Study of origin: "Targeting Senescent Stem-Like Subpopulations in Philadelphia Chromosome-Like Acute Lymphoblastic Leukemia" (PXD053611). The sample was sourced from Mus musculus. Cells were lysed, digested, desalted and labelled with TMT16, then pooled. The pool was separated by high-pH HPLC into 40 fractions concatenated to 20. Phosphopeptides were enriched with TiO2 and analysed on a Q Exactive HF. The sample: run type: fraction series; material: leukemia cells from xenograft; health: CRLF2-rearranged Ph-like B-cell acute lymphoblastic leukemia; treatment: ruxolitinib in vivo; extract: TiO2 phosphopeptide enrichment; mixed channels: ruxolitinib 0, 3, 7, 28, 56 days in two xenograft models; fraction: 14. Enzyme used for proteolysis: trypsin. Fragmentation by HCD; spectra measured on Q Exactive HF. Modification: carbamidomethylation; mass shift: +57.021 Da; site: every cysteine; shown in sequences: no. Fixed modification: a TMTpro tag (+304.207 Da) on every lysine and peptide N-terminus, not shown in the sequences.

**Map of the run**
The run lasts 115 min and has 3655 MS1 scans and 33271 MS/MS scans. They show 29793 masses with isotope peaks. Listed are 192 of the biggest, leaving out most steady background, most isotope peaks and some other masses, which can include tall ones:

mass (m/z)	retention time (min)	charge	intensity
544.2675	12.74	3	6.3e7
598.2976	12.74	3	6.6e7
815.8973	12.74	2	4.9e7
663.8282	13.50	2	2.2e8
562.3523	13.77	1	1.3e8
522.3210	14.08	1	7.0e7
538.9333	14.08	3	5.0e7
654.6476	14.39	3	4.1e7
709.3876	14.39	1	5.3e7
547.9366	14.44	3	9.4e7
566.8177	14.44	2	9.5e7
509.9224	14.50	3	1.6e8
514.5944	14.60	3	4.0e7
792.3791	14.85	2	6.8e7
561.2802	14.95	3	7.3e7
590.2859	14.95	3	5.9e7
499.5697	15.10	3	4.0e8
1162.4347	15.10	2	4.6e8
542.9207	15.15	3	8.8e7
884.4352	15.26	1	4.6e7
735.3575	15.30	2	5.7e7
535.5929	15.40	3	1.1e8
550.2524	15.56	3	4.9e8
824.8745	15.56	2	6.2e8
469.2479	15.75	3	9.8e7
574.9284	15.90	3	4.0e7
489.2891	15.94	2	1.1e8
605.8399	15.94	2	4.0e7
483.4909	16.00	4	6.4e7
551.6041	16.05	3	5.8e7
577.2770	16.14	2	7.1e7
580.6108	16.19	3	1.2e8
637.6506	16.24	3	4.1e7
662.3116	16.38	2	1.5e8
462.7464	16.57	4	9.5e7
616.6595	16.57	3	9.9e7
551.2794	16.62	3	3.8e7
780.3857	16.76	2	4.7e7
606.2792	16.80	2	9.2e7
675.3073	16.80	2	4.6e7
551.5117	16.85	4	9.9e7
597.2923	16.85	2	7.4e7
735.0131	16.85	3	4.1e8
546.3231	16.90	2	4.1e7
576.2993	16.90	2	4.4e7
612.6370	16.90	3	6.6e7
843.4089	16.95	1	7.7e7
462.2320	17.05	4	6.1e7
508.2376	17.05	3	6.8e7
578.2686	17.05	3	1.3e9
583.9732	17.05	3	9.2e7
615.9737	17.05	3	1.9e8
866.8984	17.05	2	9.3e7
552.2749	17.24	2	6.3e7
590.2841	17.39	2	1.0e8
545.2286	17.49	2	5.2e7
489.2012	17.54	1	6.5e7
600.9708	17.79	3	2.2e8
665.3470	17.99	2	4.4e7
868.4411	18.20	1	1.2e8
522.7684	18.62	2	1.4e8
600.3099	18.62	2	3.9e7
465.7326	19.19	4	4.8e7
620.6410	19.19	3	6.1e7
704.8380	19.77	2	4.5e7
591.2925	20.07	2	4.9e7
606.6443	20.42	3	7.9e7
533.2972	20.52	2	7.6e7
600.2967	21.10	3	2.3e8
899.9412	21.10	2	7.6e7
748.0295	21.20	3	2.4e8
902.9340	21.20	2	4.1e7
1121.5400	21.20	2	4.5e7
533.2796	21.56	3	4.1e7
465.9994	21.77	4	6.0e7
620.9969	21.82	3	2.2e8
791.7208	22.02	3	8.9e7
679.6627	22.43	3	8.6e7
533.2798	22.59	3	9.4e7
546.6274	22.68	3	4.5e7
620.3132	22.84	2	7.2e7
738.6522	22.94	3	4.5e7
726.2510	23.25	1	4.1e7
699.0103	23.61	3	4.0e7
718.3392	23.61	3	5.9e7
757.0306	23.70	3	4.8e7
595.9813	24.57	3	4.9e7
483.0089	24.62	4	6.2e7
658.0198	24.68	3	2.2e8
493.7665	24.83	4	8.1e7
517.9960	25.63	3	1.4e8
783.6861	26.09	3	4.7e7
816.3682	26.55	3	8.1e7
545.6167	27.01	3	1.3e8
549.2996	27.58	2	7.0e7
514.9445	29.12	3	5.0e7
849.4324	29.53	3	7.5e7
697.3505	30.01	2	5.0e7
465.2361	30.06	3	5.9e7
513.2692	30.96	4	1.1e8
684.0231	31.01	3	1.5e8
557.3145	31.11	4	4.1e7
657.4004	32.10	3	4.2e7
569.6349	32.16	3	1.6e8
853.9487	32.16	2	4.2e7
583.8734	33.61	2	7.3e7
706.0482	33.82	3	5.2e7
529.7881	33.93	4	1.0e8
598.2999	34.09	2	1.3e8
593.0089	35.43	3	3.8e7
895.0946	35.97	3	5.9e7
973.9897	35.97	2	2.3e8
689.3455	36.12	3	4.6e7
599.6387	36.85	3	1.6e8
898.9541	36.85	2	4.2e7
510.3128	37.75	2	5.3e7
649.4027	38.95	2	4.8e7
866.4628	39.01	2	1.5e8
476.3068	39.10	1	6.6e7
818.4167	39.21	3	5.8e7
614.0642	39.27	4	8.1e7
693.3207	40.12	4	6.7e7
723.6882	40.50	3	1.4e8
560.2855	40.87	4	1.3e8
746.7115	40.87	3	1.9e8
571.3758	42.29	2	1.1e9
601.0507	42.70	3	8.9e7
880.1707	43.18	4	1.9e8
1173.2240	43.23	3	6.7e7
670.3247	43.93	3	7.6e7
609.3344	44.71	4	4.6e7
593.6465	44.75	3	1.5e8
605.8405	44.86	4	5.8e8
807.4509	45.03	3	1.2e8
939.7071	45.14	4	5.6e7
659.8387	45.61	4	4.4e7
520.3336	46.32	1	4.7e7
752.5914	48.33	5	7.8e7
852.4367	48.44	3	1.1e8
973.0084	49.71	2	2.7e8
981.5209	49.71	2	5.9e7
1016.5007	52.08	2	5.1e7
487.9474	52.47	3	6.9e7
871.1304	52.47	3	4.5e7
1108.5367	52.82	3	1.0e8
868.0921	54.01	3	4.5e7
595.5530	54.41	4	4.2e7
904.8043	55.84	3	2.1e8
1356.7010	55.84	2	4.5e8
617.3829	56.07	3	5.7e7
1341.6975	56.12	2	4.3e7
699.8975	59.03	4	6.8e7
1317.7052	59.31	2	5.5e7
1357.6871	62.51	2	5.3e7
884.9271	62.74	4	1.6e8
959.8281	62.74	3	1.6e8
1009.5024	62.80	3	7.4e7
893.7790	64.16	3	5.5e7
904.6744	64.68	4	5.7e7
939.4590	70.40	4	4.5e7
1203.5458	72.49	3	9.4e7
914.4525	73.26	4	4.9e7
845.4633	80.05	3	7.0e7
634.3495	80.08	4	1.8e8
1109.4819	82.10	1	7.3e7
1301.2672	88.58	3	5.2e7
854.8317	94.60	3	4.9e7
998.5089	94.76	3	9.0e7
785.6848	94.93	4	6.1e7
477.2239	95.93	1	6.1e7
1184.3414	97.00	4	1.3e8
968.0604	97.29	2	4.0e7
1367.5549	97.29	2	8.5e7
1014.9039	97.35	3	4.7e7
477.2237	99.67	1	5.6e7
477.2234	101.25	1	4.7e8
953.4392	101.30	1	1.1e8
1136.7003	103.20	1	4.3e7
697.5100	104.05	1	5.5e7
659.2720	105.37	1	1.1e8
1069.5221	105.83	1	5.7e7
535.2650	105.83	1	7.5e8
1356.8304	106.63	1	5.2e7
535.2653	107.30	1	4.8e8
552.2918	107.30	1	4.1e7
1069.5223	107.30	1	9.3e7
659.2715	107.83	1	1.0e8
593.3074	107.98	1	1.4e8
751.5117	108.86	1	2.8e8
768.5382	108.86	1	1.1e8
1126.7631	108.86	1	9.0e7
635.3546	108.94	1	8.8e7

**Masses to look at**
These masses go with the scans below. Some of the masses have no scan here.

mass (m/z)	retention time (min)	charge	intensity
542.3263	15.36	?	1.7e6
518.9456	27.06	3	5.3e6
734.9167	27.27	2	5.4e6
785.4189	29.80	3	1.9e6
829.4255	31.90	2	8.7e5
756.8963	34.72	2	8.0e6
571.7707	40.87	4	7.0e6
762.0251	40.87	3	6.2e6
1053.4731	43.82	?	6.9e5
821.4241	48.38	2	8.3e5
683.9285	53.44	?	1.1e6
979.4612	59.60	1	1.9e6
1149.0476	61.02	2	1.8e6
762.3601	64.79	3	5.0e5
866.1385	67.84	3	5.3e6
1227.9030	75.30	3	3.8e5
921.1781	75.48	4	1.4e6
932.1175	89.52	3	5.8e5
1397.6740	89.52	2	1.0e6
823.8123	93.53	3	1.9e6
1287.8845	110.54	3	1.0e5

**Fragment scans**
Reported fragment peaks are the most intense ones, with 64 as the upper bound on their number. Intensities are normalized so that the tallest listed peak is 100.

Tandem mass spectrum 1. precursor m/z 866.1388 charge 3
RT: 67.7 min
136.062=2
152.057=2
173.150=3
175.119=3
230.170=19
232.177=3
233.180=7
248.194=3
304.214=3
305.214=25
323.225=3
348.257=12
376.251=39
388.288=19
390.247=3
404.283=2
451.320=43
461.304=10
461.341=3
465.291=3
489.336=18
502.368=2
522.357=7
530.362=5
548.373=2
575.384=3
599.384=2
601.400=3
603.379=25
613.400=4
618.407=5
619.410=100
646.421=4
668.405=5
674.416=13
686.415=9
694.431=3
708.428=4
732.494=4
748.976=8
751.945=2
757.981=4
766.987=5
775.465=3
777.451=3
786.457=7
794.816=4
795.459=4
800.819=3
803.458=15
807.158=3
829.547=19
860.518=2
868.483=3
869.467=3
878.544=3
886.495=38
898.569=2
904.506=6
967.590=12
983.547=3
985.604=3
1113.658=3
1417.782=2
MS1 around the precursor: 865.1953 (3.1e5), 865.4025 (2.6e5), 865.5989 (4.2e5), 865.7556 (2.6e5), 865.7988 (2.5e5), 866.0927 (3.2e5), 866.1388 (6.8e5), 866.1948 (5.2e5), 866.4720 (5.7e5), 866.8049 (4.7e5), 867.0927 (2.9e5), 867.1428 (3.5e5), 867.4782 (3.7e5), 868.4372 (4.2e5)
Peak assignments: 451.320 y1 +K | 522.357 y2 +A | 619.410 y3 +P | 732.494 y4 +L | 829.547 y5 +P | 376.251 b1 +A | 489.336 b2 +L | 603.379 b3 +N | 674.416 b4 +A | 803.458 b5 +E | 601.400 y3-H2O | 898.569 y6-H3PO4 | 985.604 y7-H3PO4 | 757.981 y9-H3PO4++ | 886.495 b6-H3PO4 | 983.547 b7-H3PO4 | 708.428 b8-H3PO4++ | 751.945 b9-H3PO4++ | 348.257 a1 | 461.341 a2 | 575.384 a3 | 646.421 a4 | 775.465 a5 | 502.368 internal-PK-CO | 530.362 internal-PK | 305.214 whole tag
Putative peptide: ALNAET[+79.9663]PKSS[+79.9663]PLPAK (95%)

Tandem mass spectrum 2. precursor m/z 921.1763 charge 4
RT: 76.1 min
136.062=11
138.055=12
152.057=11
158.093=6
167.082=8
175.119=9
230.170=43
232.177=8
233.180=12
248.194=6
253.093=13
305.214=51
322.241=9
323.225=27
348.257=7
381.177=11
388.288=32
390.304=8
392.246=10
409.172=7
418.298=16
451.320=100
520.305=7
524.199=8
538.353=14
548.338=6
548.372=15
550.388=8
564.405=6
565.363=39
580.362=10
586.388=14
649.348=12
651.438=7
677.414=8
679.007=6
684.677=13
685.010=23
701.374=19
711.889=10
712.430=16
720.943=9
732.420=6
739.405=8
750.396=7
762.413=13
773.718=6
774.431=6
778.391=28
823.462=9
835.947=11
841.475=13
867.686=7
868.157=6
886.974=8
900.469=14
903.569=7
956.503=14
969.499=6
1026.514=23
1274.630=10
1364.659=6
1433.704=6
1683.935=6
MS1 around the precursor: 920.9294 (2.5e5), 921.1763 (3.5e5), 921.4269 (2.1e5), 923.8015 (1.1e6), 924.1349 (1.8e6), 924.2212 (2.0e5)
Peak assignments: 451.320 y1 +K | 565.363 y2 +N | 712.430 y3 +F | 841.475 y4 +E | 956.503 y5 +D | 392.246 b1 +S | 520.305 b2 +Q | 649.348 b3 +E | 778.391 b4 +E | 711.889 b7++ +PKD | 762.413 b8++ +T | 835.947 b9++ +F | 900.469 b10++ +E | 1026.514 b12++ +HD | 684.677 b12+++ | 548.338 y2-NH3 | 823.462 y4-H2O | 750.396 a4 | 774.431 internal-EPKD | 305.214 whole tag | 685.010 b12+++ 13C
Putative peptide: SQEEPKDTFEHDPS[+79.9663]ES[+79.9663]IDEFNK via the M+1 peak (99%)

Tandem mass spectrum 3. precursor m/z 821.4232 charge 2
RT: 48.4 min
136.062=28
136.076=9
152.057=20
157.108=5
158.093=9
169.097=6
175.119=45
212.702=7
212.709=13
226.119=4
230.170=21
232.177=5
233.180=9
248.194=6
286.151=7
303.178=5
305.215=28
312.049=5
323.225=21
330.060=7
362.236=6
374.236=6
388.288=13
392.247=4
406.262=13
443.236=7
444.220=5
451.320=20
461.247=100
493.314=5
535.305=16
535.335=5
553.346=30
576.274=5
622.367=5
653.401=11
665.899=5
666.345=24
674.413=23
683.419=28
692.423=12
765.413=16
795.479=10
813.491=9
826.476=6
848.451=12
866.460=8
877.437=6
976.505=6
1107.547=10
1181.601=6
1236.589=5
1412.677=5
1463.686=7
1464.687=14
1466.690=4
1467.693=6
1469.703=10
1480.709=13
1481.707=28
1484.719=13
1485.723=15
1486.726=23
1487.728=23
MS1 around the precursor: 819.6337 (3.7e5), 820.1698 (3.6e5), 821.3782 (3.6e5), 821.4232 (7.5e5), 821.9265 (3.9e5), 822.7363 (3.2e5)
Peak assignments: 175.119 y1 +R | 303.178 y2 +Q | 461.247 y4 +AS | 576.274 y5 +D | 877.437 y8 +TIS | 976.505 y9 +V | 1107.547 y10 +M | 1236.589 y11 +E | 406.262 b1 +T | 535.305 b2 +E | 666.345 b3 +M | 765.413 b4 +V | 866.460 b5 +T | 1181.601 b8 +ISD | 157.108 y1-H2O | 158.093 y1-NH3 | 286.151 y2-NH3 | 443.236 y4-H2O | 444.220 y4-NH3 | 848.451 b5-H2O | 305.215 whole tag
Putative peptide: TEMVTISDASQR (99%)

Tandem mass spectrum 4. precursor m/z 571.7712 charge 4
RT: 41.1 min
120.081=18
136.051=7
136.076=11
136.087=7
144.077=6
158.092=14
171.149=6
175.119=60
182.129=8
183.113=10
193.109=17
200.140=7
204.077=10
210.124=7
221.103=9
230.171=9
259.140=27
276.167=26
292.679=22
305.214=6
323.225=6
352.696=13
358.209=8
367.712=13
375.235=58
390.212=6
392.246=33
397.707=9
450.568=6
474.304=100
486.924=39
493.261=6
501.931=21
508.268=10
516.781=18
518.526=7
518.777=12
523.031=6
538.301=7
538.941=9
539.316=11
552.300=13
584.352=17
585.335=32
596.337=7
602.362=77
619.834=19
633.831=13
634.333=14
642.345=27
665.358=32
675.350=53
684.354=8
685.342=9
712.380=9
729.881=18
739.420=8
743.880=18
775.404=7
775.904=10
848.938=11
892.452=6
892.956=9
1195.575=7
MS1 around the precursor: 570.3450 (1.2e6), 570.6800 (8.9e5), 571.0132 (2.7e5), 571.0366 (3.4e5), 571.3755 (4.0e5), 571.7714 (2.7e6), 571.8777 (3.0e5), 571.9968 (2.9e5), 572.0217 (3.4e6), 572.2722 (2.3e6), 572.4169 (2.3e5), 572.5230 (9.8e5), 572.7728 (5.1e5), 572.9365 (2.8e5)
Peak assignments: 175.119 y1 +R | 276.167 y2 +T | 375.235 y3 +V | 474.304 y4 +V | 602.362 y5 +Q | 739.420 y6 +H | 392.246 b1 +S | 539.316 b2 +F | 596.337 b3 +G | 158.092 y1-NH3 | 259.140 y2-NH3 | 358.209 y3-NH3 | 584.352 y5-H2O | 585.335 y5-NH3 | 292.679 y5-H2O++ | 493.261 y8-H3PO4++ | 712.380 y12-H3PO4++ | 665.358 b4-H3PO4 | 516.781 b7-H3PO4++ | 552.300 b8-H3PO4++ | 633.831 b9-H3PO4++ | 120.081 immonium F | 136.076 immonium Y | 305.214 whole tag | 634.333 b9-H3PO4++ 13C
Putative peptide: SFGS[+79.9663]PNRAYT[+79.9663]HQVVTR (98%)

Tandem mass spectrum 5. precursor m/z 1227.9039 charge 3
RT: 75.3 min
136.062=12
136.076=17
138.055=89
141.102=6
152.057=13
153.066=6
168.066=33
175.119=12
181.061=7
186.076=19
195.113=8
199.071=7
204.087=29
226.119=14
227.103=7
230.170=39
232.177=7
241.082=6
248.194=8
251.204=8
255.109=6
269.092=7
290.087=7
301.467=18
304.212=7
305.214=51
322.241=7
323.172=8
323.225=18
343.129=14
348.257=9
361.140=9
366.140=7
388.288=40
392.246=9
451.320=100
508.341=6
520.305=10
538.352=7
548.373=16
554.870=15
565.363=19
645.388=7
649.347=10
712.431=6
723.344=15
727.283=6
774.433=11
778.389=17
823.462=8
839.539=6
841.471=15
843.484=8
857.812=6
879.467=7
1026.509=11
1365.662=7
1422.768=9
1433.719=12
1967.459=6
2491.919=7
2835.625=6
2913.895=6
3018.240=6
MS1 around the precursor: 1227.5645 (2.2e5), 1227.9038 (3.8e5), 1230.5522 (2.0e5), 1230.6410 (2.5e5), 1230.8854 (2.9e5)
Peak assignments: 451.320 y1 +K | 565.363 y2 +N | 712.431 y3 +F | 841.471 y4 +E | 392.246 b1 +S | 520.305 b2 +Q | 649.347 b3 +E | 778.389 b4 +E | 1422.768 b7 +PKD | 1026.509 b12++ | 823.462 y4-H2O | 645.388 internal-PKD | 774.433 internal-EPKD | 305.214 whole tag
Putative peptide: SQEEPKDTFEHDPS[+79.9663]ES[+79.9663]IDEFNK via the M+1 peak (80%); else anything else (20%)

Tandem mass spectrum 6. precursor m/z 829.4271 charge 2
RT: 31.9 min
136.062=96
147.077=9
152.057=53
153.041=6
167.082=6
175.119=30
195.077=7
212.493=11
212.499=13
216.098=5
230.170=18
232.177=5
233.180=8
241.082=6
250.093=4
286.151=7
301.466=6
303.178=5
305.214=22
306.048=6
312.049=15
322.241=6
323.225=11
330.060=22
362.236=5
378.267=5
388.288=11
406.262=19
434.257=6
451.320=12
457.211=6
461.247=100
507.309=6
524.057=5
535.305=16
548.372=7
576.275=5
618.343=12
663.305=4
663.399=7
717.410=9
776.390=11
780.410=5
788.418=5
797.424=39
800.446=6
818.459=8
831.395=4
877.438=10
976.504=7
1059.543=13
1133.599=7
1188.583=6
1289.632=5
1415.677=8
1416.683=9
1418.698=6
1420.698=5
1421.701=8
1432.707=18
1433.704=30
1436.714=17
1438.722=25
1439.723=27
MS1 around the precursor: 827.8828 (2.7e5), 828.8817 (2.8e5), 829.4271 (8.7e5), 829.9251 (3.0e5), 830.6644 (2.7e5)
Compared with scan 3, this peptide measures about 16.01 Da heavier. The peaks in common include that scan's b1, b2, y1, y2, y4, y5, y8 and y9.
Peak assignments: 175.119 y1 +R | 303.178 y2 +Q | 461.247 y4 +AS | 576.275 y5 +D | 663.305 y6 +S | 776.390 y7 +I | 877.438 y8 +T | 976.504 y9 +V | 406.262 b1 +T | 535.305 b2 +E | 286.151 y2-NH3 | 1059.543 y10-CH4SO | 1188.583 y11-CH4SO | 618.343 b3-CH4SO | 717.410 b4-CH4SO | 818.459 b5-CH4SO | 1133.599 b8-CH4SO | 378.267 a1 | 507.309 a2 | 797.424 precursor-CH4SO++ | 305.214 whole tag
Putative peptide: TEM[+15.9949]VTISDASQR (99%)

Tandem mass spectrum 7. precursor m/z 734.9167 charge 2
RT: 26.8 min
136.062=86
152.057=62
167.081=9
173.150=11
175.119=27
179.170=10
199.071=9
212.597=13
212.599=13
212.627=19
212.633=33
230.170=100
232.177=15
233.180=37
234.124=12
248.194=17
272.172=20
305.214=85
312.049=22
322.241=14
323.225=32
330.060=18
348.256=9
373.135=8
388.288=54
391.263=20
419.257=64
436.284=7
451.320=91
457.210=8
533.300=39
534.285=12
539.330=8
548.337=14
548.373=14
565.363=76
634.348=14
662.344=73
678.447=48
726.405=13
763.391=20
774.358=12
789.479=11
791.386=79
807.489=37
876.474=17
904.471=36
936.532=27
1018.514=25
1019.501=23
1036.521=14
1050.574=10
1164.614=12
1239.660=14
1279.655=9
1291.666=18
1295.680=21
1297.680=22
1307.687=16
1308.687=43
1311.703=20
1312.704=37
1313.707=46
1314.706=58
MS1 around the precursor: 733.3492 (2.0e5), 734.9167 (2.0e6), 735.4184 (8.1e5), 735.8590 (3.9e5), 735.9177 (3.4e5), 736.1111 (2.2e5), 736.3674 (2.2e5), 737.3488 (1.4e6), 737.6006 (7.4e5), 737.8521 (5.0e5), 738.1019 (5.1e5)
Peak assignments: 451.320 y1 +K | 565.363 y2 +N | 678.447 y3 +I | 807.489 y4 +E | 1050.574 y6 +QD | 419.257 b1 +N | 662.344 b3 +QD | 791.386 b4 +E | 904.471 b5 +I | 1018.514 b6 +N | 548.337 y2-NH3 | 789.479 y4-H2O | 774.358 b4-NH3 | 391.263 a1 | 634.348 a3 | 763.391 a4 | 876.474 a5 | 726.405 precursor-NH3++ | 373.135 internal-QDE | 305.214 whole tag
Putative peptide: NQDEINK (98%)

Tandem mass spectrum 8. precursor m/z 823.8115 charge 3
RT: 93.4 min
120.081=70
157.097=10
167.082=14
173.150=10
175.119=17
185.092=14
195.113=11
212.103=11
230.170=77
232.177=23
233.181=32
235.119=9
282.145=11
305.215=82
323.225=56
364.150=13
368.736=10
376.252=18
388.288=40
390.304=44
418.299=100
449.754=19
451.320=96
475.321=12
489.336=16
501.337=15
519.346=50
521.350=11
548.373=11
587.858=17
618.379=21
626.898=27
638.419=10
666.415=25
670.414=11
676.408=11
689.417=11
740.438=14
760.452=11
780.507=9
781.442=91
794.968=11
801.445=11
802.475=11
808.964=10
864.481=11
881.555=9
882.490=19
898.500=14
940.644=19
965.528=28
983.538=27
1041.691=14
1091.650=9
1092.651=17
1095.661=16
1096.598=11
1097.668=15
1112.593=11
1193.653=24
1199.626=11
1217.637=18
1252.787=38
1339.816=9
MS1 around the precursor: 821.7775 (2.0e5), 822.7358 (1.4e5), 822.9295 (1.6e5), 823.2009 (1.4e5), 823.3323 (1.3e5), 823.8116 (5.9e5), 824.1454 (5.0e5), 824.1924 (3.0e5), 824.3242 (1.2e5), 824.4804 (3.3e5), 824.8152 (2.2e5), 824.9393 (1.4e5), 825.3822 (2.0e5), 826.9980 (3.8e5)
Peak assignments: 451.320 y1 +K | 940.644 y3 +GK | 1041.691 y4 +T | 521.350 y4++ | 1252.787 y6 +PN | 626.898 y6++ | 1339.816 y7 +S | 670.414 y7++ | 418.299 b1 +L | 519.346 b2 +T | 666.415 b3 +F | 781.442 b4 +D | 882.490 b5 +T | 983.538 b6 +T | 1217.637 b8 +FS | 618.379 y6-NH3++ | 501.337 b2-H2O | 864.481 b5-H2O | 965.528 b6-H2O | 1112.593 b7-H2O | 1199.626 b8-H2O | 390.304 a1 | 638.419 a3 | 157.097 internal-SP-CO | 167.082 internal-SP-H2O | 185.092 internal-SP | 212.103 internal-PN | 364.150 internal-TFD | 802.475 internal-PNTGK | 120.081 immonium F | 305.215 whole tag
Putative peptide: LTFDTTFSPNTGKK (99%)

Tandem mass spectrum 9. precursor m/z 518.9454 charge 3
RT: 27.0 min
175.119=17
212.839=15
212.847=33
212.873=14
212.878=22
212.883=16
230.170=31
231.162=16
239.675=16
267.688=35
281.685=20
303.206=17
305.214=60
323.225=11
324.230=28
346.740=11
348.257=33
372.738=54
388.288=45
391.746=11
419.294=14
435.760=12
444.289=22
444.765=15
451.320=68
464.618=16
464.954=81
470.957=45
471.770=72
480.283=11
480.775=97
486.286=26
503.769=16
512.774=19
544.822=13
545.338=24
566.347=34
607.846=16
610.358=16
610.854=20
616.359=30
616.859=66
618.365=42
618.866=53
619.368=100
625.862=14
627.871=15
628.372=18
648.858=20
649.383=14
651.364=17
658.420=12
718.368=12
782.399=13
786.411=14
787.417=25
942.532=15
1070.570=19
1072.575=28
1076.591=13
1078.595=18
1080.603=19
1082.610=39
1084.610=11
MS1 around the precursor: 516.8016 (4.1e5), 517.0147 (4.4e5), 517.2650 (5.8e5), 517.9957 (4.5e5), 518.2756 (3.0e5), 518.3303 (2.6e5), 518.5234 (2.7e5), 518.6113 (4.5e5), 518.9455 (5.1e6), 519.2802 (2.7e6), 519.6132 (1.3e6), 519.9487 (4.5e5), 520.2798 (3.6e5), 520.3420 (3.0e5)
Peak assignments: none made
Putative peptide: none found

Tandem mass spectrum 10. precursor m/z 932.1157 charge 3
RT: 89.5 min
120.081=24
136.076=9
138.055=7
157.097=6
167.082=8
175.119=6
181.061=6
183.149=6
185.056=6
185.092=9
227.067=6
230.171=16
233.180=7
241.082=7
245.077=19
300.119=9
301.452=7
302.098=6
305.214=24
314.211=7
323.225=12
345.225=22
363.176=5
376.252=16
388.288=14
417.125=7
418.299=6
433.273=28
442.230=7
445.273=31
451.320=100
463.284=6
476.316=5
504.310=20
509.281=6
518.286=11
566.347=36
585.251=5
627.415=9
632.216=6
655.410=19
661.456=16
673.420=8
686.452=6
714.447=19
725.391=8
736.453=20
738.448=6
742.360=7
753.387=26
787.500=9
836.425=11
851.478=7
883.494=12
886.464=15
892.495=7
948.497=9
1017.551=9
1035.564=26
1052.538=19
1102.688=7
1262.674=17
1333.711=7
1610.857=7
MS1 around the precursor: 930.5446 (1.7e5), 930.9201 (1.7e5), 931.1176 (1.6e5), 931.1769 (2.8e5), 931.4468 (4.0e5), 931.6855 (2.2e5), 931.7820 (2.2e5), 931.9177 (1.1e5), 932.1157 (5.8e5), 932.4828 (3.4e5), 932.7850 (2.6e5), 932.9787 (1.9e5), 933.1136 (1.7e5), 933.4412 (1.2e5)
Peak assignments: 451.320 y1 +K | 566.347 y2 +D | 736.453 y4 +GL | 851.478 y5 +D | 1035.564 y7 +PS | 518.286 y7++ | 376.252 b1 +A | 753.387 b4 +S[+79.9663]PI | 1017.551 y7-H2O | 509.281 y7-H2O++ | 445.273 b2-H3PO4 | 655.410 b4-H3PO4 | 836.425 b5-H2O | 725.391 a4 | 157.097 internal-PS-CO | 167.082 internal-PS-H2O | 185.092 internal-PS | 227.067 internal-ED-H2O | 245.077 internal-ED | 300.119 internal-PSD | 302.098 internal-DGE | 417.125 internal-DGED | 585.251 internal-PSDGLD | 120.081 immonium F | 305.214 whole tag
Putative peptide: AS[+79.9663]PITNDGEDEFVPSDGLDK (90%)

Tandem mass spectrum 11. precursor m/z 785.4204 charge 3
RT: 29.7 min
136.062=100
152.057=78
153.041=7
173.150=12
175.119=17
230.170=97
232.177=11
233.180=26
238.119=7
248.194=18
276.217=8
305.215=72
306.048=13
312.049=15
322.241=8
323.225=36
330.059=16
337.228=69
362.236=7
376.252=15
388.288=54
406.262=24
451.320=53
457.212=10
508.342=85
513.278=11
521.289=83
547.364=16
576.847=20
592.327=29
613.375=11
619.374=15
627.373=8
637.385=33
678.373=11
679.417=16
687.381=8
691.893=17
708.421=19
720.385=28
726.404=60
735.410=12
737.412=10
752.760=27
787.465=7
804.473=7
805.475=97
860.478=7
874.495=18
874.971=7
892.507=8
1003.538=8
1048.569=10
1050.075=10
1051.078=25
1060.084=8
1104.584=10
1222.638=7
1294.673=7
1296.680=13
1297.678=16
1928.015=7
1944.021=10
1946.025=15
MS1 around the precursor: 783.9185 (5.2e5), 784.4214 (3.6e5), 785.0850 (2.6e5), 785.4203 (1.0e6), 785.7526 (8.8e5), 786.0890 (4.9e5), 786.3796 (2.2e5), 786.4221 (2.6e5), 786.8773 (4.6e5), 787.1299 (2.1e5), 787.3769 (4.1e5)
Peak assignments: 451.320 y1 +K | 508.342 y2 +G | 637.385 y3 +E | 708.421 y4 +A | 805.475 y5 +P | 406.262 b1 +T | 521.289 b2 +D | 592.327 b3 +A | 720.385 b4 +Q | 576.847 b5++ +K | 627.373 b6++ +T | 691.893 b7++ +E | 619.374 y3-H2O | 787.465 y5-H2O | 874.495 y6-H3PO4 | 1003.538 y7-H3PO4 | 1104.584 y8-H3PO4 | 726.404 b8-H3PO4++ | 874.971 b11-H3PO4++ | 752.760 precursor-H3PO4+++ | 305.215 whole tag
Putative peptide: TDAQKTES[+79.9663]PAEGK (99%)

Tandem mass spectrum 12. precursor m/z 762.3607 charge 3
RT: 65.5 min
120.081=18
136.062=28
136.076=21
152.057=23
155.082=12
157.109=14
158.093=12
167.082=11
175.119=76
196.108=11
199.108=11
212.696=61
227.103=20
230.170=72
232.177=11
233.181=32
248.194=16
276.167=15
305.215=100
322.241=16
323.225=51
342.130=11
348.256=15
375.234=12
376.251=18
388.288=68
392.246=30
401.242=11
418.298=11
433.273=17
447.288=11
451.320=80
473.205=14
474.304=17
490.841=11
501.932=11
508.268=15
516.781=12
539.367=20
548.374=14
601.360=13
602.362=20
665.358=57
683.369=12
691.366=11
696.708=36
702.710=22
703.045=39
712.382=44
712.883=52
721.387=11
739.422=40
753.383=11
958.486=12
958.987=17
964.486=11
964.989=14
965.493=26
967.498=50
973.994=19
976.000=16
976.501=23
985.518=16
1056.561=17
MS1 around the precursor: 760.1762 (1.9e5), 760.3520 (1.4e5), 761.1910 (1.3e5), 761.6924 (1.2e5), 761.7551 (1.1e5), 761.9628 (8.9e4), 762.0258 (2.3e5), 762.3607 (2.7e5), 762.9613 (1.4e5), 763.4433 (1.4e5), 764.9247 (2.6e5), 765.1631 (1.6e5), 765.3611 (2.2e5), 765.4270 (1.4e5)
Peak assignments: 175.119 y1 +R | 276.167 y2 +T | 375.234 y3 +V | 474.304 y4 +V | 602.362 y5 +Q | 739.422 y6 +H | 392.246 b1 +S | 157.109 y1-H2O | 158.093 y1-NH3 | 985.518 y8-H3PO4 | 1056.561 y9-H3PO4 | 712.382 y12-H3PO4++ | 665.358 b4-H3PO4 | 516.781 b7-H3PO4++ | 120.081 immonium F | 136.076 immonium Y | 305.215 whole tag | 712.883 y12-H3PO4++ 13C
Putative peptide: SFGS[+79.9663]PNRAYT[+79.9663]HQVVTR via the M+1 peak (98%)

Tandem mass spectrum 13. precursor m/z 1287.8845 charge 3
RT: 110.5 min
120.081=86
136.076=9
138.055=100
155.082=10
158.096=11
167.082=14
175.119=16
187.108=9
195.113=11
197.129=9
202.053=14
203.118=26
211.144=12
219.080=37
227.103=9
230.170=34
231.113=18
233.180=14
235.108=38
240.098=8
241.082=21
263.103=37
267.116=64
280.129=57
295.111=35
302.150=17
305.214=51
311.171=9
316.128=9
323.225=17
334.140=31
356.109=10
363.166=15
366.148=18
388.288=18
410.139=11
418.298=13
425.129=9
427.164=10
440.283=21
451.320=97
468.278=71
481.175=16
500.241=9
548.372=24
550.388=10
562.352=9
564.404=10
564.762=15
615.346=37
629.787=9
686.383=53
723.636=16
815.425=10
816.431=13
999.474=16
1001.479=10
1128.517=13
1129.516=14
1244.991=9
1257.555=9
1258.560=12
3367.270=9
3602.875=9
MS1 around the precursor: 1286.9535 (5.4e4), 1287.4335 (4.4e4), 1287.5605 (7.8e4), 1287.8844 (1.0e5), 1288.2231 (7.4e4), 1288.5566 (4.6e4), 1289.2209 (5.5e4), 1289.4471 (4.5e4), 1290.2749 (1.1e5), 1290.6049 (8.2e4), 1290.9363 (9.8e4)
Peak assignments: 175.119 y1 +R | 1258.560 y9 | 629.787 y9++ | 468.278 b1 +Y | 999.474 b6 | 1128.517 b7 +E | 440.283 a1 | 120.081 immonium F | 136.076 immonium Y | 305.214 whole tag | 1129.516 b7 13C
Putative peptide: YEEGESEAES[+79.9663]ITSFM[+15.9949]DVSNPFHQLY[+79.9663]DTVR via the M+1 peak (25%); else YEEGESEAESITSFM[+15.9949]DVS[+79.9663]NPFHQLY[+79.9663]DTVR via the M+1 peak (10%); else YEEGESEAESITS[+79.9663]FM[+15.9949]DVSNPFHQLY[+79.9663]DTVR via the M+1 peak (10%); else YEEGESEAESIT[+79.9663]SFM[+15.9949]DVSNPFHQLY[+79.9663]DTVR via the M+1 peak (5%); else anything else (50%)
The site of the modification is ambiguous.

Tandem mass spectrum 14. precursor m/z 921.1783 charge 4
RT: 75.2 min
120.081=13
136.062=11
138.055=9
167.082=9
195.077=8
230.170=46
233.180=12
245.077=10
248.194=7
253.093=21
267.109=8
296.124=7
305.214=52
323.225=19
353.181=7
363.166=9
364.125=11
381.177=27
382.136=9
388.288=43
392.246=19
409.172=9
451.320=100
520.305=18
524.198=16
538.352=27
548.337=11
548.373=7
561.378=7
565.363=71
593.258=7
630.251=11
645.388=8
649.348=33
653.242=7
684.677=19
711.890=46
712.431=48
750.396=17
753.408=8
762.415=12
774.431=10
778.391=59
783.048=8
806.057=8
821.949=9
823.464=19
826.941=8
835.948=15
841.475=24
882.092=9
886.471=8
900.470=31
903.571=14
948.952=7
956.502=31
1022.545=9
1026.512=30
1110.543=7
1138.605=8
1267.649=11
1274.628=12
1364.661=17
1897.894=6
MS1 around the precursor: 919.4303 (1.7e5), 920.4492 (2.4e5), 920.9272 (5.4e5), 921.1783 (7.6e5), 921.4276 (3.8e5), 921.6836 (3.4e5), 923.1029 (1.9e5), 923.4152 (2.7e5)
Peak assignments: 451.320 y1 +K | 565.363 y2 +N | 712.431 y3 +F | 841.475 y4 +E | 956.502 y5 +D | 392.246 b1 +S | 520.305 b2 +Q | 649.348 b3 +E | 778.391 b4 +E | 711.890 b7++ +PKD | 762.415 b8++ +T | 835.948 b9++ +F | 900.470 b10++ +E | 1026.512 b12++ +HD | 684.677 b12+++ | 548.337 y2-NH3 | 823.464 y4-H2O | 1138.605 y7-H3PO4 | 1267.649 y8-H3PO4 | 753.408 b8-H2O++ | 826.941 b9-H2O++ | 750.396 a4 | 245.077 internal-DE | 253.093 internal-HD | 267.109 internal-EH | 364.125 internal-EHD-H2O | 382.136 internal-EHD | 645.388 internal-PKD | 774.431 internal-EPKD | 1022.545 internal-PKDTFE | 120.081 immonium F | 305.214 whole tag
Putative peptide: SQEEPKDTFEHDPS[+79.9663]ES[+79.9663]IDEFNK via the M+1 peak (99%)

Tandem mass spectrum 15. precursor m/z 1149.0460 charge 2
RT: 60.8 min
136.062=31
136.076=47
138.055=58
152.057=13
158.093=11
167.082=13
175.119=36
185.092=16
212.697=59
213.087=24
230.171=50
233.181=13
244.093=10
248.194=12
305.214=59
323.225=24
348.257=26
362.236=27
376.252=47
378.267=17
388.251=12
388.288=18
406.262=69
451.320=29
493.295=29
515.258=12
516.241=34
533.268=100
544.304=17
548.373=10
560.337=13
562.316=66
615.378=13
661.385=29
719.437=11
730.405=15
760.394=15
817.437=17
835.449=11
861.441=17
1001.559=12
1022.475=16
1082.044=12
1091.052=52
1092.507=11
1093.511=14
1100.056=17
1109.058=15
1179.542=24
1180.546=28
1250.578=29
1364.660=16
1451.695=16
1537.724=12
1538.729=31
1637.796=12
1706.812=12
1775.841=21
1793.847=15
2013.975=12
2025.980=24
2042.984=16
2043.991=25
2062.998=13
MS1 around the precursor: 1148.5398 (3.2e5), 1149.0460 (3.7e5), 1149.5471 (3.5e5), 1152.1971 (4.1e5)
Peak assignments: 175.119 y1 +R | 533.268 y5 | 760.394 y8 +GGI | 861.441 y9 +T | 1092.507 y11 +AC | 1179.542 y12 +S | 1250.578 y13 +A | 1537.724 y16 +SSL | 406.262 b1 +T | 493.295 b2 +S | 158.093 y1-NH3 | 515.258 y5-H2O | 516.241 y5-NH3 | 562.316 b3-H3PO4 | 661.385 b4-H3PO4 | 835.449 b6-H3PO4 | 378.267 a1 | 305.214 whole tag | 1093.511 y11 13C | 1180.546 y12 13C | 1538.729 y16 13C
Putative peptide: TSS[+79.9663]VSSLASACTGGIPSSSR via the M+1 peak (95%)

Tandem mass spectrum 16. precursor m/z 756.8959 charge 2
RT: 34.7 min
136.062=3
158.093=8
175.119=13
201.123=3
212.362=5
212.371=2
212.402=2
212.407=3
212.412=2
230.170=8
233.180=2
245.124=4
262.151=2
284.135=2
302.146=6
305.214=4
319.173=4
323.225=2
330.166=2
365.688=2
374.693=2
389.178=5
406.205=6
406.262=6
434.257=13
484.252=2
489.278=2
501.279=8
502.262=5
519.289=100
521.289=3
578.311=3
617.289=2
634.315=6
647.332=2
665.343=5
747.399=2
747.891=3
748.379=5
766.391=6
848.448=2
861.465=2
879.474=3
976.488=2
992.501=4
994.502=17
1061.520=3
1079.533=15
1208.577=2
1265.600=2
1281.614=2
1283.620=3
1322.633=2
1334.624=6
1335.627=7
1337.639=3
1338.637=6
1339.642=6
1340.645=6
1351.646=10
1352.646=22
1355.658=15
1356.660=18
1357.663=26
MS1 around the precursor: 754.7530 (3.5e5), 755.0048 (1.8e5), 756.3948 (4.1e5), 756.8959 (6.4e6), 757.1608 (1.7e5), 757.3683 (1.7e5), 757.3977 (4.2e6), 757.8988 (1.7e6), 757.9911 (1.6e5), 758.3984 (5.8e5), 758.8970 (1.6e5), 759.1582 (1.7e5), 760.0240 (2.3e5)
Peak assignments: 175.119 y1 +R | 262.151 y2 +S | 406.205 y4 +GS | 519.289 y5 +L | 634.315 y6 +D | 434.257 b1 +E | 521.289 b2 +S | 158.093 y1-NH3 | 245.124 y2-NH3 | 389.178 y4-NH3 | 501.279 y5-H2O | 502.262 y5-NH3 | 617.289 y6-NH3 | 406.262 a1 | 748.379 precursor-NH3++ | 305.214 whole tag
Putative peptide: ESVMQDLGSSR (90%)

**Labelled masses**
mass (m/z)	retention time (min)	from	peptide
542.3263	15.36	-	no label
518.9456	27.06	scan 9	no label
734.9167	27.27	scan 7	NQDEINK
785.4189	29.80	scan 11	TDAQKTES[+79.9663]PAEGK
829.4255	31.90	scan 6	TEM[+15.9949]VTISDASQR
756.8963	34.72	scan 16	ESVMQDLGSSR
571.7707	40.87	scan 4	SFGS[+79.9663]PNRAYT[+79.9663]HQVVTR
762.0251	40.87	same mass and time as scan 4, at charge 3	SFGS[+79.9663]PNRAYT[+79.9663]HQVVTR
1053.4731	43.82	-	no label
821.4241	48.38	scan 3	TEMVTISDASQR
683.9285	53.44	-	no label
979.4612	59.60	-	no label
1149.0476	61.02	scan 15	TSS[+79.9663]VSSLASACTGGIPSSSR via the M+1 peak
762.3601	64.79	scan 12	SFGS[+79.9663]PNRAYT[+79.9663]HQVVTR via the M+1 peak
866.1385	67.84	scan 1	ALNAET[+79.9663]PKSS[+79.9663]PLPAK
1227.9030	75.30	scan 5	SQEEPKDTFEHDPS[+79.9663]ES[+79.9663]IDEFNK via the M+1 peak (uncertain)
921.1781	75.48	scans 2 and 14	SQEEPKDTFEHDPS[+79.9663]ES[+79.9663]IDEFNK via the M+1 peak
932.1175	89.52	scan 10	AS[+79.9663]PITNDGEDEFVPSDGLDK
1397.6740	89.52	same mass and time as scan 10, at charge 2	AS[+79.9663]PITNDGEDEFVPSDGLDK
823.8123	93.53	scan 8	LTFDTTFSPNTGKK
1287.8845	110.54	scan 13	YEEGESEAES[+79.9663]ITSFM[+15.9949]DVSNPFHQLY[+79.9663]DTVR via the M+1 peak (only a guess)